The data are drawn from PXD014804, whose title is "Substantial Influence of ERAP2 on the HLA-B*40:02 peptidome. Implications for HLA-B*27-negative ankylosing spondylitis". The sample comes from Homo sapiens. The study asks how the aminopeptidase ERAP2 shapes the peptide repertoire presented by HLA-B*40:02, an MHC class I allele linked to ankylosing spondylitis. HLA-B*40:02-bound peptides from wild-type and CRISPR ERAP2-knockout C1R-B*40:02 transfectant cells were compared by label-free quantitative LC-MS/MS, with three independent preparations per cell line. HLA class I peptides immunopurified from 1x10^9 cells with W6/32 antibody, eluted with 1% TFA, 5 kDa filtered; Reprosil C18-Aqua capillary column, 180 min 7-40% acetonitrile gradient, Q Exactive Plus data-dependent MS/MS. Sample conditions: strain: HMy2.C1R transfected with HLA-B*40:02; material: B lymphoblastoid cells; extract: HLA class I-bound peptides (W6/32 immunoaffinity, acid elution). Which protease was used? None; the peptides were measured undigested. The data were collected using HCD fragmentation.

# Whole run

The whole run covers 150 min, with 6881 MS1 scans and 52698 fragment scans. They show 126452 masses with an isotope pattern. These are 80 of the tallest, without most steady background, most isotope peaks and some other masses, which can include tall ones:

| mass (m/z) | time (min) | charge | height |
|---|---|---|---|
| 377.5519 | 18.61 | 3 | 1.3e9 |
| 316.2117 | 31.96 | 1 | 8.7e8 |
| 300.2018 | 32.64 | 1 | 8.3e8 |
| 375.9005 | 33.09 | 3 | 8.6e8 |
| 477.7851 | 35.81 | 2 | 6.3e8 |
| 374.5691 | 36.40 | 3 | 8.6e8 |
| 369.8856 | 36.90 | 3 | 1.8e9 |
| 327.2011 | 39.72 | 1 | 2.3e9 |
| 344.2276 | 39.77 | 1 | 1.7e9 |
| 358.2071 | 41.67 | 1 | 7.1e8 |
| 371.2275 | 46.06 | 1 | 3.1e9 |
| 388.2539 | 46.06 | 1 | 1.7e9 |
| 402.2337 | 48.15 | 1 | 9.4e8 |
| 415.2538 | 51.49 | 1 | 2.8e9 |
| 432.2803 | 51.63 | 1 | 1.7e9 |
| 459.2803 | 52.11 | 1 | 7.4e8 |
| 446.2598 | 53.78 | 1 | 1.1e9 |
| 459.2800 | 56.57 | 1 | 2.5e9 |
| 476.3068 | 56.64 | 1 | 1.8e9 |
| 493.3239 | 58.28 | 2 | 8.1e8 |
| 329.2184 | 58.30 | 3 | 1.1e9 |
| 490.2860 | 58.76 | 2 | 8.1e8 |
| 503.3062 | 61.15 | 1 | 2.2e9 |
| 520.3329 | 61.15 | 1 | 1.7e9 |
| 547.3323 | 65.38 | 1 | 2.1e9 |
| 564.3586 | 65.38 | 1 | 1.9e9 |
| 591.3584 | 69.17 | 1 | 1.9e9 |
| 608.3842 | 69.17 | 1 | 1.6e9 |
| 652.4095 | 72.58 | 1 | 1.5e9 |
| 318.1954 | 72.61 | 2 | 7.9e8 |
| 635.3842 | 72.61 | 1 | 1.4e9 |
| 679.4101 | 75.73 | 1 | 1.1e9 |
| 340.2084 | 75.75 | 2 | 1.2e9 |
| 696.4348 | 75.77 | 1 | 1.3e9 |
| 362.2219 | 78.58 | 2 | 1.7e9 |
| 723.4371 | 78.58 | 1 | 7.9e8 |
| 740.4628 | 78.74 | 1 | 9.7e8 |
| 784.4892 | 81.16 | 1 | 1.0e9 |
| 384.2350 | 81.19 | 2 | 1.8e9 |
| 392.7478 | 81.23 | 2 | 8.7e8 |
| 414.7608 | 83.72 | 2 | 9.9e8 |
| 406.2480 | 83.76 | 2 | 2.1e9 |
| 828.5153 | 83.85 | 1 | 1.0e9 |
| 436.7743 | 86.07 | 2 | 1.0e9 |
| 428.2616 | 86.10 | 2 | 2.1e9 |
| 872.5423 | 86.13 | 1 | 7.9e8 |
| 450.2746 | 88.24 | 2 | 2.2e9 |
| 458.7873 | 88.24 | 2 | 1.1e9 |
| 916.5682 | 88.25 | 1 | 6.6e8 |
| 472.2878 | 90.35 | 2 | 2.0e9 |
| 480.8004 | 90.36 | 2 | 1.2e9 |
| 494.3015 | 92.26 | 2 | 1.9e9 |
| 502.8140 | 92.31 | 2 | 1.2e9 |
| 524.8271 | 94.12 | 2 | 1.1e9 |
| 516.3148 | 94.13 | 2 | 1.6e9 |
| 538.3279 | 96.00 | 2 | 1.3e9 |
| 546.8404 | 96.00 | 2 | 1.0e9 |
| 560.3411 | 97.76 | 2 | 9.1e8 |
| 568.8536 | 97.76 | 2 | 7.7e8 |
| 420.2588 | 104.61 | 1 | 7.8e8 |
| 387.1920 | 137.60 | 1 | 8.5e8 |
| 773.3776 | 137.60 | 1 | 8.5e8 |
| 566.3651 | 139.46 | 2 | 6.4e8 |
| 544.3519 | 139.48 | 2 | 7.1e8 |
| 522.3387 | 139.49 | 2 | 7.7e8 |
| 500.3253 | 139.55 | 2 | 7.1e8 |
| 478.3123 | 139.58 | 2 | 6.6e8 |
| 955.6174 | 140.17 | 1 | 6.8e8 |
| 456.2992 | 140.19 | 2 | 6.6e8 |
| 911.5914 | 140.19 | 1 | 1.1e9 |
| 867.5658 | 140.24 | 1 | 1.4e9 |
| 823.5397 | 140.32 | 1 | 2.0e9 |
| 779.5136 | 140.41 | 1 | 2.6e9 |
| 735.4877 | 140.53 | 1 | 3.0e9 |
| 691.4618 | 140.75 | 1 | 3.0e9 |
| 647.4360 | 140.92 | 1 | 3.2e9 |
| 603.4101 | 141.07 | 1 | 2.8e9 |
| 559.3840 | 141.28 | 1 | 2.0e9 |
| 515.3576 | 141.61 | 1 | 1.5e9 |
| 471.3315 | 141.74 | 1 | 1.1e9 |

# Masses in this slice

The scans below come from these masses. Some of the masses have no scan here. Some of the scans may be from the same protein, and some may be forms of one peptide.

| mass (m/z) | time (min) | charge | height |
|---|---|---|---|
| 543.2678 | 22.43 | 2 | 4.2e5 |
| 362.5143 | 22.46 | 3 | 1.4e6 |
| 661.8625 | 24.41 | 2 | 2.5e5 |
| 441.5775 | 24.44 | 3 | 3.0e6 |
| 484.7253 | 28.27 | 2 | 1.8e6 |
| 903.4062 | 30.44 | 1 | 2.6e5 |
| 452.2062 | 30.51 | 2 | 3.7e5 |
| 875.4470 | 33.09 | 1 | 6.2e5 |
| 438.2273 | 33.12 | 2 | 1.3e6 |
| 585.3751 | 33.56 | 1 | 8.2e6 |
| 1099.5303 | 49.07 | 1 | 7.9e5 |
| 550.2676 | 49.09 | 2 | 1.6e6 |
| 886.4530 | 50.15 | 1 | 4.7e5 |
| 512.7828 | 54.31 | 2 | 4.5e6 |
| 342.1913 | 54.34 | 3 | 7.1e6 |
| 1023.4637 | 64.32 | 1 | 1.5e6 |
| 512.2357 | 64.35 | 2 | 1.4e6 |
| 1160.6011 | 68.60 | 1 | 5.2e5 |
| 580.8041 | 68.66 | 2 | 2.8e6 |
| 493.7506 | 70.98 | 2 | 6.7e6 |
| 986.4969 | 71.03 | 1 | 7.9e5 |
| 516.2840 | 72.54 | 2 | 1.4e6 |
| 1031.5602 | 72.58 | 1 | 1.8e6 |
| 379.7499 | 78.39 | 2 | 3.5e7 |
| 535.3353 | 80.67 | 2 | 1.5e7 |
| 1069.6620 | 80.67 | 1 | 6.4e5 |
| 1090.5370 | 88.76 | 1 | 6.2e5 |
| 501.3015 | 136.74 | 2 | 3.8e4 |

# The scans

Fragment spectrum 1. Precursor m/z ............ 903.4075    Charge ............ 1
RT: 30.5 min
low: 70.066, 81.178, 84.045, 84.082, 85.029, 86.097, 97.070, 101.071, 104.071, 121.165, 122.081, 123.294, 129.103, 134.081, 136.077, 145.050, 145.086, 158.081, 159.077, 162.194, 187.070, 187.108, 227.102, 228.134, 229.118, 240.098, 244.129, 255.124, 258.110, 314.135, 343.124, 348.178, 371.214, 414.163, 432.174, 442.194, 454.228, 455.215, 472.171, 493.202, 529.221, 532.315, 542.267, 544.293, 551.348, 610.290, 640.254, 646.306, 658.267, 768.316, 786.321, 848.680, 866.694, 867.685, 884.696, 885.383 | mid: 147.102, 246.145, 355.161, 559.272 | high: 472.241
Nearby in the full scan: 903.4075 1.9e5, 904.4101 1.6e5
Proposed peptide: GEASSPEQV
Assignment confidence: 0.99
Labelled peaks: y2 at 246.145, y4 at 472.241, y5 at 559.272, y6 at 646.306, b2 at 187.070, b3 at 258.110, b5 at 432.174, b6 at 529.221, b7 at 658.267, b8 at 786.321, y2-18 at 228.134, y4-18 at 454.228, y4-17 at 455.215, b5-18 at 414.163, b7-18 at 640.254, b8-18 at 768.316, a2 at 159.077, parent-18 at 885.383, int. PE at 227.102, int. SPE at 314.135, int. PEQ at 355.161, int. SPEQ at 442.194, immonium P at 70.066, immonium E-18 at 84.045, immonium Q at 101.071

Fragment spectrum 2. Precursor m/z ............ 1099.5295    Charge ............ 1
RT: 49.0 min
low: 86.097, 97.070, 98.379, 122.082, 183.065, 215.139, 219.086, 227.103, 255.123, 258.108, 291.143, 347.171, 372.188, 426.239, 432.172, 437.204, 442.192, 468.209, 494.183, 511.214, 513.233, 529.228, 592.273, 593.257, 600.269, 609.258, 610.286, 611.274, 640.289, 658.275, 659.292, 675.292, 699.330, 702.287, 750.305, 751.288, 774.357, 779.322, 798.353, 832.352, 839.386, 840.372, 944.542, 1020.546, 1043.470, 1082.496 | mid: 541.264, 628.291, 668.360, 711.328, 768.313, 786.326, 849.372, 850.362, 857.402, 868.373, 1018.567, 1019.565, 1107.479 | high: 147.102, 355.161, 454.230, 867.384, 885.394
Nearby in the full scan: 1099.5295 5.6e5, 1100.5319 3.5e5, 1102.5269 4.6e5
Compared with scan 1, the neutral mass is about 196.12 Da heavier. The peaks in common include scan 1's b3, b5, b6 and b8. Shifted by that mass: that scan's y4 to 668.360 (y6 here).
Proposed peptide: GEASSPEQVPV
Assignment confidence: 0.99
Labelled peaks: y2 at 215.139, y6 at 668.360, b3 at 258.108, b5 at 432.172, b6 at 529.228, b8 at 786.326, b9 at 885.394, b6-18 at 511.214, b8-18 at 768.313, b9-18 at 867.384, b9-17 at 868.373, a9 at 857.402, parent-17 at 1082.496, int. PEQ at 355.161, int. SPEQ at 442.192, int. PEQV at 454.230

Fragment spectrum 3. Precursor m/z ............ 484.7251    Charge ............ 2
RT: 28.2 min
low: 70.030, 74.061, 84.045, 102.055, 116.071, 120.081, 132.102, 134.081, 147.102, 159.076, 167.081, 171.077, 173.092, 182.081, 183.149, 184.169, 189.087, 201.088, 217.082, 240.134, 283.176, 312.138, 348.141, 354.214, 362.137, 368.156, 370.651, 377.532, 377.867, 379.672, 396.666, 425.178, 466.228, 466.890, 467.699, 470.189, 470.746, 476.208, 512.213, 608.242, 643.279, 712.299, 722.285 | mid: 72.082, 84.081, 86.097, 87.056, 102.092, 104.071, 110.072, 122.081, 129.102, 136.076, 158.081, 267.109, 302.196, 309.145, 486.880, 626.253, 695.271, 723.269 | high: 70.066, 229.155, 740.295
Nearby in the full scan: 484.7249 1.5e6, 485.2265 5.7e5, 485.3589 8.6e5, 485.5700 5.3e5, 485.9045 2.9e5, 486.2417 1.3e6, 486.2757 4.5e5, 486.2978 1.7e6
Proposed peptide: HETGSNNPL
Assignment confidence: 0.99
Labelled peaks: y1 at 132.102, y2 at 229.155, b2 at 267.109, b3 at 368.156, b4 at 425.178, b5 at 512.213, b6 at 626.253, b7 at 740.295, b7^2+ at 370.651, b6-18 at 608.242, b7-18 at 722.285, b7-17 at 723.269, b7-17^2+ at 362.137, a7 at 712.299, parent-17^2+ at 476.208, int. TG at 159.076, immonium P at 70.066, immonium T at 74.061, immonium E-18 at 84.045, immonium L/I at 86.097, immonium N at 87.056, immonium E at 102.055, immonium H at 110.072

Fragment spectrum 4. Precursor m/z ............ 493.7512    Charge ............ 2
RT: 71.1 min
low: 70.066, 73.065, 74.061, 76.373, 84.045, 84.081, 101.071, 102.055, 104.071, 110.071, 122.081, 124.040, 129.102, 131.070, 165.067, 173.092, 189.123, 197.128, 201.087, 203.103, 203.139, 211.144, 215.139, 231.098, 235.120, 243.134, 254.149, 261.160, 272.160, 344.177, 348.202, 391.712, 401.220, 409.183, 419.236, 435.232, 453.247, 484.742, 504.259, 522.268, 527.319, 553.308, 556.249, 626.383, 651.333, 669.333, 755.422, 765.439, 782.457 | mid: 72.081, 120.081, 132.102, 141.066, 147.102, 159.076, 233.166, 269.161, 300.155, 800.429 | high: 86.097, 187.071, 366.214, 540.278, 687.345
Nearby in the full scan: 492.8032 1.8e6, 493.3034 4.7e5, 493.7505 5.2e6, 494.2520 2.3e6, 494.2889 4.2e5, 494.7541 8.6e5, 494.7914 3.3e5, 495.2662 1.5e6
Proposed peptide: GELFSSPHL
Assignment confidence: 0.99
Labelled peaks: y1 at 132.102, y2 at 269.161, y3 at 366.214, y4 at 453.247, y5 at 540.278, y6 at 687.345, y6^2+ at 344.177, y7 at 800.429, b2 at 187.071, b3 at 300.155, y3-18 at 348.202, y4-18 at 435.232, y5-18 at 522.268, y6-18 at 669.333, y7-18^2+ at 391.712, a2 at 159.076, a3 at 272.160, parent-18^2+ at 484.742, int. EL-28 at 215.139, int. LF-28 at 233.166, int. PH at 235.120, int. EL at 243.134, int. LF at 261.160, int. SSPH at 409.183, immonium P at 70.066, immonium E-18 at 84.045, immonium L/I at 86.097, immonium E at 102.055, immonium H at 110.071, immonium F at 120.081

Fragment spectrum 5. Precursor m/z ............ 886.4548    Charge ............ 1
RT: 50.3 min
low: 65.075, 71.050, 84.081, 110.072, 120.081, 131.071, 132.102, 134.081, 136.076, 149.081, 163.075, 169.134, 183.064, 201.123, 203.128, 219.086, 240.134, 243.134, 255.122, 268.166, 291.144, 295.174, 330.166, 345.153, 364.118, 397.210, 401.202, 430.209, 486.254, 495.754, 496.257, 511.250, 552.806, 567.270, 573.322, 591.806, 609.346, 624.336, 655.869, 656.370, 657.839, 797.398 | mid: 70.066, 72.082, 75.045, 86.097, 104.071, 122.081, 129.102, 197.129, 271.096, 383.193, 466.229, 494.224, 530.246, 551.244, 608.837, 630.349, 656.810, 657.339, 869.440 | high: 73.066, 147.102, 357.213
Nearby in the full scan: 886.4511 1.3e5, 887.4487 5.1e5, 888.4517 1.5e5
Proposed peptide: SELAEVPAA
Assignment confidence: 0.90
Labelled peaks: y4 at 357.213, y5 at 486.254, b3 at 330.166, b4 at 401.202, b5 at 530.246, b8 at 797.398, y3-18 at 240.134, b4-18 at 383.193, int. VPA at 268.166, int. AEVP at 397.210, immonium P at 70.066, immonium V at 72.082, immonium L/I at 86.097

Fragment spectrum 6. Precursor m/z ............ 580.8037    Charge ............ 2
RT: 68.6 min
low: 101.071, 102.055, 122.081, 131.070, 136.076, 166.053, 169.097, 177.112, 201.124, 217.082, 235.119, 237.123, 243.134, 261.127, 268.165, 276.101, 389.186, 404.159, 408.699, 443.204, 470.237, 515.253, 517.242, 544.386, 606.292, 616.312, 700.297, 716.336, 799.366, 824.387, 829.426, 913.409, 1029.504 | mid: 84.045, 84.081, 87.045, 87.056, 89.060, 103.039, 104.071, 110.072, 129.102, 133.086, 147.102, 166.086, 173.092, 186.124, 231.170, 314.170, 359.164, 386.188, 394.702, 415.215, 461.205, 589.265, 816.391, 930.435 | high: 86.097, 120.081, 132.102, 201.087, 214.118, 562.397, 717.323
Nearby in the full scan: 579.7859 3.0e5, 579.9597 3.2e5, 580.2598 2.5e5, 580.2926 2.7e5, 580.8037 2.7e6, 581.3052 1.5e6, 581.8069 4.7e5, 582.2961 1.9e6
Proposed peptide: AELM(ox)QQVNVL
Assignment confidence: 0.99
Labelled peaks: y1 at 132.102, y2 at 231.170, b2 at 201.087, b3 at 314.170, b4 at 461.205, b5 at 589.265, b6 at 717.323, b7 at 816.391, b8 at 930.435, b9 at 1029.504, b6-17 at 700.297, b7-17 at 799.366, b8-17 at 913.409, a2 at 173.092, int. VN-28 at 186.124, int. VN at 214.118, int. EL at 243.134, int. LM(ox) at 261.127, int. M(ox)Q at 276.101, int. LM(ox)Q at 389.186, int. M(ox)QQ at 404.159, int. QQVN at 470.237, int. LM(ox)QQ at 517.242, immonium E-18 at 84.045, immonium L/I at 86.097, immonium N at 87.056, immonium Q at 101.071, immonium E at 102.055

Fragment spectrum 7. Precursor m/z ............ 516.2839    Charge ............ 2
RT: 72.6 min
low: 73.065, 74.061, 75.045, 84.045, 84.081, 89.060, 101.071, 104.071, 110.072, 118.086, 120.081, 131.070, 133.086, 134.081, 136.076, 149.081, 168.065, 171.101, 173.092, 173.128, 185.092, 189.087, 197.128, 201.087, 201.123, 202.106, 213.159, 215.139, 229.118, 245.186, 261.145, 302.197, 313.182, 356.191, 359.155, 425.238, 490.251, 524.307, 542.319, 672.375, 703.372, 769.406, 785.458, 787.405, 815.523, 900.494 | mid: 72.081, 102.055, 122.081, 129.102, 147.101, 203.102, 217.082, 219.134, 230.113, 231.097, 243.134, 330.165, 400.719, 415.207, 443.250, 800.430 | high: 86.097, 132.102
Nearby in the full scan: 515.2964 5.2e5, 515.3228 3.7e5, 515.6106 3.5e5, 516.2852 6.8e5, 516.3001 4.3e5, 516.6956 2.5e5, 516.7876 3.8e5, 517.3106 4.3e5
Proposed peptide: TEVLVTQEI
Assignment confidence: 0.99
Labelled peaks: y1 at 132.102, y2 at 261.145, y4 at 490.251, b2 at 231.097, b3 at 330.165, b4 at 443.250, b5 at 542.319, y2-18 at 243.134, b4-18 at 425.238, b5-18 at 524.307, a1 at 74.061, a2 at 203.102, int. VT-28 at 173.128, int. VT at 201.123, int. VL at 213.159, int. EV at 229.118, int. TQ at 230.113, int. TQE at 359.155, immonium V at 72.081, immonium E-18 at 84.045, immonium L/I at 86.097, immonium Q at 101.071, immonium E at 102.055

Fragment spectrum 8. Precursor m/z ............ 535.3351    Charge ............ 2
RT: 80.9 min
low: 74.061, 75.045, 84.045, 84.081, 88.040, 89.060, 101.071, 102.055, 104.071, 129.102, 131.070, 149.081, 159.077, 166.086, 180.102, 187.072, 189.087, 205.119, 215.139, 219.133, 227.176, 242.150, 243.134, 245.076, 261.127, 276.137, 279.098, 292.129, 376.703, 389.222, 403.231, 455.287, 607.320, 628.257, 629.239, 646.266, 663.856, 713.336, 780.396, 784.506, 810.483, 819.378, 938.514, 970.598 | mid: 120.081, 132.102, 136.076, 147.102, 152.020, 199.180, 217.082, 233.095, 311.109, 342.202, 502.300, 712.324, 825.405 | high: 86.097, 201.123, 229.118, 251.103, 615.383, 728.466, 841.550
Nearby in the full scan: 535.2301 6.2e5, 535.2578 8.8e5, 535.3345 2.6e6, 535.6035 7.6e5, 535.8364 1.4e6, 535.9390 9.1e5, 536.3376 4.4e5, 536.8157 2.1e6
Proposed peptide: VELIIVREV
Assignment confidence: 0.99
Labelled peaks: y3 at 403.231, y4 at 502.300, y5 at 615.383, y6 at 728.466, y7 at 841.550, y8 at 970.598, b2 at 229.118, b3 at 342.202, b4 at 455.287, a2 at 201.123, int. LI-28 at 199.180, int. EL-28 at 215.139, int. LI at 227.176, int. EL at 243.134, immonium E-18 at 84.045, immonium L/I at 86.097, immonium E at 102.055

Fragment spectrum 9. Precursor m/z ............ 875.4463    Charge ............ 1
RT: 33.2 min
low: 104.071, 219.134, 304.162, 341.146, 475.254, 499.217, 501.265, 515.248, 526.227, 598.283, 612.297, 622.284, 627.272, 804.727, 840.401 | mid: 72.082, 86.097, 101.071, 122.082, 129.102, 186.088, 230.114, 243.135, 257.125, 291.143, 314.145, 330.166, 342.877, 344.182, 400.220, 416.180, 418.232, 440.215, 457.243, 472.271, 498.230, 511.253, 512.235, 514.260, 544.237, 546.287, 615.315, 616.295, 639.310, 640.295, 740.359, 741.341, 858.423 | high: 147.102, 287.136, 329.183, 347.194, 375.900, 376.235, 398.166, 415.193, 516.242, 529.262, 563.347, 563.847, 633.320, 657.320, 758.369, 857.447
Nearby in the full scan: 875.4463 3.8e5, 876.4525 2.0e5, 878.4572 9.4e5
Proposed peptide: IETGQQTV
Assignment confidence: 0.99
Labelled peaks: y2 at 219.134, y3 at 347.194, y4 at 475.254, y6 at 633.320, b2 at 243.135, b3 at 344.182, b5 at 529.262, b6 at 657.320, b7 at 758.369, y3-18 at 329.183, y4-18 at 457.243, y5-18 at 514.260, y5-17 at 515.248, y6-18 at 615.315, y6-17 at 616.295, b5-18 at 511.253, b5-17 at 512.235, b6-18 at 639.310, b6-17 at 640.295, b7-18 at 740.359, b7-17 at 741.341, a5 at 501.265, parent-18 at 857.447, parent-17 at 858.423, int. TGQ at 287.136, int. GQQ at 314.145, int. TGQQ at 415.193, int. ETGQ at 416.180, immonium V at 72.082, immonium L/I at 86.097, immonium Q at 101.071

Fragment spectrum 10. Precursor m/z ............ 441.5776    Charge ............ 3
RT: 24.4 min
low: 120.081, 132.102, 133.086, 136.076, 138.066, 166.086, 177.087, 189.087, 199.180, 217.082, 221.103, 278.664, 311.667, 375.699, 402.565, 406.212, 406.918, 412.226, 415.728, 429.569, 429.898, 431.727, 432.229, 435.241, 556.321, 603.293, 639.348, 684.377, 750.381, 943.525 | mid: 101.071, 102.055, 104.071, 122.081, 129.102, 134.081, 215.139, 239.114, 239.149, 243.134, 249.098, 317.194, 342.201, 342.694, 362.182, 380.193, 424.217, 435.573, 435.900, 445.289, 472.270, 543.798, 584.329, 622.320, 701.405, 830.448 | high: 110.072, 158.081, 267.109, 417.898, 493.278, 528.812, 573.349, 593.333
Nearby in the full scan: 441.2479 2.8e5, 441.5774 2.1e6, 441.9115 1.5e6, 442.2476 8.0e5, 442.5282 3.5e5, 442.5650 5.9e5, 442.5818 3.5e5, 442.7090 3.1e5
Proposed peptide: HELLEQQKRAA
Assignment confidence: 0.99
Labelled peaks: y3 at 317.194, y4 at 445.289, y5 at 573.349, y6 at 701.405, y7 at 830.448, y7^2+ at 415.728, y8 at 943.525, y8^2+ at 472.270, y9^2+ at 528.812, y10^2+ at 593.333, b2 at 267.109, b3 at 380.193, b4 at 493.278, b5 at 622.320, b5^2+ at 311.667, b6 at 750.381, y5-17 at 556.321, y5-17^2+ at 278.664, y6-17 at 684.377, y6-17^2+ at 342.694, y10-18^2+ at 584.329, b2-18 at 249.098, b3-18 at 362.182, a2 at 239.114, parent-18^3+ at 435.573, parent-17^3+ at 435.900, int. EL-28 at 215.139, int. EL at 243.134, immonium Q at 101.071, immonium E at 102.055, immonium H at 110.072

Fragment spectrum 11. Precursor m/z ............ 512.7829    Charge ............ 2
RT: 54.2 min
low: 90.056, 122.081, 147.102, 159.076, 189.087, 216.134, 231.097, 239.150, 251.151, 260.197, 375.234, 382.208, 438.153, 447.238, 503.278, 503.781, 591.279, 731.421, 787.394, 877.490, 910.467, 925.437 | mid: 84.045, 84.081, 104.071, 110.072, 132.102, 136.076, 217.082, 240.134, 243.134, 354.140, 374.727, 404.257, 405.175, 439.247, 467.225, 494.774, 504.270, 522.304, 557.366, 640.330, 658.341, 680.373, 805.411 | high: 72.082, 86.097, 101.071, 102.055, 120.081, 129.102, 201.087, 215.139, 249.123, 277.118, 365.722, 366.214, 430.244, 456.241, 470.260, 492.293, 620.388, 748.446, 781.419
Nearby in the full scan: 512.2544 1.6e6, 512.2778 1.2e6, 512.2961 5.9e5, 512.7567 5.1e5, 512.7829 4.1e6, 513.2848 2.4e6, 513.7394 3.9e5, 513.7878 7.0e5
Proposed peptide: FEQKGFRL
Assignment confidence: 0.99
Labelled peaks: y1 at 132.102, y4 at 492.293, y5 at 620.388, y6 at 748.446, y6^2+ at 374.727, y7 at 877.490, y7^2+ at 439.247, b2 at 277.118, b3 at 405.175, b7^2+ at 447.238, y6-17 at 731.421, y6-17^2+ at 366.214, y7-18^2+ at 430.244, a2 at 249.123, parent-18^2+ at 503.781, parent-17^2+ at 504.270, immonium E-18 at 84.045, immonium K-17 at 84.081, immonium L/I at 86.097, immonium Q at 101.071, immonium E at 102.055, immonium F at 120.081

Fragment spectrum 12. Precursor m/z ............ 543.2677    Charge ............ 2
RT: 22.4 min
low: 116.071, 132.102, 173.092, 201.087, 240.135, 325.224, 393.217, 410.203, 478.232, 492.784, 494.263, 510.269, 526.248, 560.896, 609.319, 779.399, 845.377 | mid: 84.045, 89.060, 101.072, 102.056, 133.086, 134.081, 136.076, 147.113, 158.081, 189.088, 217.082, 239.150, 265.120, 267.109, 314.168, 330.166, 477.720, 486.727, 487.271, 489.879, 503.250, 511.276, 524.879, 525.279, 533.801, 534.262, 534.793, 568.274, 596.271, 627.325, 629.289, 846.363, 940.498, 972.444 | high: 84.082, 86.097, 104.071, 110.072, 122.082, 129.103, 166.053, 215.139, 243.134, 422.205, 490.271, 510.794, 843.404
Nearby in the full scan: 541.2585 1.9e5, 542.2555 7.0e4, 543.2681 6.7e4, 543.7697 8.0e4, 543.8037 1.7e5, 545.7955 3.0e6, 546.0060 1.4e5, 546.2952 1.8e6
Proposed peptide: LESEHPKVM(ox)
Assignment confidence: 0.99
Labelled peaks: y1 at 166.053, y2 at 265.120, y3 at 393.217, y4 at 490.271, y5 at 627.325, y5^2+ at 314.168, y7 at 843.404, y7^2+ at 422.205, y8 at 972.444, y8^2+ at 486.727, b2 at 243.134, b3 at 330.166, b5 at 596.271, y8-18^2+ at 477.720, a2 at 215.139, a5 at 568.274, parent-18^2+ at 534.262, int. ES-28 at 189.088, int. ES at 217.082, int. EH at 267.109, int. PKV at 325.224, immonium E-18 at 84.045, immonium K-17 at 84.082, immonium L/I at 86.097, immonium E at 102.056, immonium H at 110.072

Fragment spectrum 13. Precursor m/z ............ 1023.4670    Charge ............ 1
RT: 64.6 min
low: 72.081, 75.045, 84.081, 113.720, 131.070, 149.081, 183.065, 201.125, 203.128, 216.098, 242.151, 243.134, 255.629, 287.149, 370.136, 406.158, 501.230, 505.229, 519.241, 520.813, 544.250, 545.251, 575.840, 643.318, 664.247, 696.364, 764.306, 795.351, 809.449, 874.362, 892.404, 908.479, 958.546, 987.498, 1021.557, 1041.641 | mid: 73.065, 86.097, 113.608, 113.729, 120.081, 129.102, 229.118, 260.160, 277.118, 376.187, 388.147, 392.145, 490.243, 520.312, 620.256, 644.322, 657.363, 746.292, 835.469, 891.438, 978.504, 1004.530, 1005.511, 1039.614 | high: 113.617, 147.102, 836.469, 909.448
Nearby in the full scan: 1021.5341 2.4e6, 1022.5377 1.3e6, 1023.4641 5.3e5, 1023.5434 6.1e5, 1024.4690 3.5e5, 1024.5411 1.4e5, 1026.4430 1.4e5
Proposed peptide: VEFEDGSQL
Assignment confidence: 0.90
Other candidates: VEFEDGSQI (0.10)
Leucine and isoleucine cannot be told apart here.
Labelled peaks for the first candidate: y2 at 260.160, y5 at 519.241, y7 at 795.351, b2 at 229.118, b3 at 376.187, b4 at 505.229, b5 at 620.256, b7 at 764.306, y2-18 at 242.151, y5-18 at 501.230, b7-18 at 746.292, b8-18 at 874.362, a2 at 201.125, immonium V at 72.081, immonium L/I at 86.097, immonium F at 120.081

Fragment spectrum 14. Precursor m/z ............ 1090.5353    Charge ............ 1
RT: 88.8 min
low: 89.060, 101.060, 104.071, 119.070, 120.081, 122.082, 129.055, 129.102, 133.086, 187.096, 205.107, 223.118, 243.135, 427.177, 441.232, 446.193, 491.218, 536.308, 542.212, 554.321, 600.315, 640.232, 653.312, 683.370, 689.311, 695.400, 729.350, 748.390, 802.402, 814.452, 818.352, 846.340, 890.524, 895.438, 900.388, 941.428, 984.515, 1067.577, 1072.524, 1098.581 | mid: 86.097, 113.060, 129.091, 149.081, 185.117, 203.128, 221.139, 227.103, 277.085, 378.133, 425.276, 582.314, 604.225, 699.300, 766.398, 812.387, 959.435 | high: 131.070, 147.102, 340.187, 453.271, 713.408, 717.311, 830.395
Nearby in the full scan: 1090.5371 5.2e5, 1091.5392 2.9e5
Proposed peptide: M(ox)ETPELIEL
Assignment confidence: 0.99
Labelled peaks: y6 at 713.408, y7 at 814.452, b2 at 277.085, b3 at 378.133, b5 at 604.225, b6 at 717.311, b7 at 830.395, b8 at 959.435, y2-18 at 243.135, y6-18 at 695.400, b6-64 at 653.312, b6-18 at 699.300, b7-64 at 766.398, b7-18 at 812.387, b8-64 at 895.438, b8-18 at 941.428, a6 at 689.311, a7 at 802.402, parent-18 at 1072.524, int. PEL at 340.187, int. TPEL at 441.232, int. PELI at 453.271, int. PELIE at 582.314, immonium L/I at 86.097

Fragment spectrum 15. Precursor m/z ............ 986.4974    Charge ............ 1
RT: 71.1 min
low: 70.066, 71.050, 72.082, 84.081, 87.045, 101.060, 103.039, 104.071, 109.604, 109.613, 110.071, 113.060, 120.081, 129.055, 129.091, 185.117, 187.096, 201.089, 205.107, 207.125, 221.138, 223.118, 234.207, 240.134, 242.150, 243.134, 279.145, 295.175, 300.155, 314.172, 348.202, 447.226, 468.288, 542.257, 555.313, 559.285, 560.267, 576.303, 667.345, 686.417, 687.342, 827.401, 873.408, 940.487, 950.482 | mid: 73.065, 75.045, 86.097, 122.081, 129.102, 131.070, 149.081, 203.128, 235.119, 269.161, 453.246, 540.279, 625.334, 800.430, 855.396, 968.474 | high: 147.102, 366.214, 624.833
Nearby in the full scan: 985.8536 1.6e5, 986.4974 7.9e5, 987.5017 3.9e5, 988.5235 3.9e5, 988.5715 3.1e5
The same neutral mass as scan 4, at another charge and at about the same time. Shared peaks include scan 4's b3, y2, y3, y4, y5, y6 and y7.
Proposed peptide: GELFSSPHL
Assignment confidence: 0.99
Labelled peaks: y2 at 269.161, y3 at 366.214, y4 at 453.246, y5 at 540.279, y6 at 687.342, y7 at 800.430, b3 at 300.155, b4 at 447.226, b8 at 855.396, y3-18 at 348.202, a8 at 827.401, parent-18 at 968.474, immonium P at 70.066, immonium L/I at 86.097, immonium H at 110.071, immonium F at 120.081

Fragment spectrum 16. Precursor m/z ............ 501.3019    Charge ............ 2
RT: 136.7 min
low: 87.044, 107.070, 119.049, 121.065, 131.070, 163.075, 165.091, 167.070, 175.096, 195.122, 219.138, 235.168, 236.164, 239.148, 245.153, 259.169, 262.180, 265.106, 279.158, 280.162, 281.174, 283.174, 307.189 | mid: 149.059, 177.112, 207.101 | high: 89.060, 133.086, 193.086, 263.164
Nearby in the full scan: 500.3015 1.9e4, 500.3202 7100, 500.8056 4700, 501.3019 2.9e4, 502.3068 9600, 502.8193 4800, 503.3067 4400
Proposed peptide: no reliable match

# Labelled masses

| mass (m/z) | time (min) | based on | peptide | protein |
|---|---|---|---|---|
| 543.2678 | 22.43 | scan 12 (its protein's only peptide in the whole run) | LESEHPKVM(ox) | ZBTB40 (rests on one peptide) |
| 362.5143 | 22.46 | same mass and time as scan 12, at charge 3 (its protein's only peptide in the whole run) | LESEHPKVM(ox) | ZBTB40 (rests on one peptide) |
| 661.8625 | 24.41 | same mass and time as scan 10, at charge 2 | HELLEQQKRAA | SF3B2 |
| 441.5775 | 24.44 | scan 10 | HELLEQQKRAA | SF3B2 |
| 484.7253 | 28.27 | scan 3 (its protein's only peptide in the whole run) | HETGSNNPL | MT-CYB (rests on one peptide) |
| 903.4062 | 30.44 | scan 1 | GEASSPEQV | PTPRCAP |
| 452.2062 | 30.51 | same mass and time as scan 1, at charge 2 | GEASSPEQV | PTPRCAP |
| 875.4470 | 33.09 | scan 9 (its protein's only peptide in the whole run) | IETGQQTV | GNB2 (rests on one peptide) |
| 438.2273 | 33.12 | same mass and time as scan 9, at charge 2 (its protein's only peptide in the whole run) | IETGQQTV | GNB2 (rests on one peptide) |
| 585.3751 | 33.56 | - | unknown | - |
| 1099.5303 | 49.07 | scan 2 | GEASSPEQVPV | PTPRCAP |
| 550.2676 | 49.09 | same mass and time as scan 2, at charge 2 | GEASSPEQVPV | PTPRCAP |
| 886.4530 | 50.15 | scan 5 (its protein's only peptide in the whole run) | SELAEVPAA | HMX1 (rests on one peptide) |
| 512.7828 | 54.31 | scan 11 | FEQKGFRL | NME2P1 (or a close relative) |
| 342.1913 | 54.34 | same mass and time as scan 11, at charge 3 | FEQKGFRL | NME2P1 (or a close relative) |
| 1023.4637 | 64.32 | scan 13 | VEFEDGSQL | KDM4A (or a close relative) |
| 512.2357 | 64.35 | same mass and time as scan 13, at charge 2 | VEFEDGSQL | KDM4A (or a close relative) |
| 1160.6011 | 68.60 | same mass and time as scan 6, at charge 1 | AELM(ox)QQVNVL | MAPRE1 |
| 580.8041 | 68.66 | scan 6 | AELM(ox)QQVNVL | MAPRE1 |
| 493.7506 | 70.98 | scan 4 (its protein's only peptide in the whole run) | GELFSSPHL | HAUS7 (rests on one peptide) |
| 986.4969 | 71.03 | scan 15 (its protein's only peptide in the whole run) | GELFSSPHL | HAUS7 (rests on one peptide) |
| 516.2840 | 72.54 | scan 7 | TEVLVTQEI | EHBP1L1 |
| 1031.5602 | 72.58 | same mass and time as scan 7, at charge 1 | TEVLVTQEI | EHBP1L1 |
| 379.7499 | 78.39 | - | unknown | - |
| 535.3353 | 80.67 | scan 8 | VELIIVREV | ERBIN |
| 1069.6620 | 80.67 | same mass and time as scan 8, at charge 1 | VELIIVREV | ERBIN |
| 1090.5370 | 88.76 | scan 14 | M(ox)ETPELIEL | SF3B2 |
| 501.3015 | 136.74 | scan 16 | unknown | - |

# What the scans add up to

- Scans 1 and 2: 2 peptides of Protein tyrosine phosphatase receptor type C-associated protein (PTPRCAP, Q14761). These scans cover residues 135-145 of its 206 residues.
- Scans 10 and 14: 2 peptides of Splicing factor 3B subunit 2 (SF3B2, Q13435). These scans cover residues 175-185 and 758-766 of its 895 residues.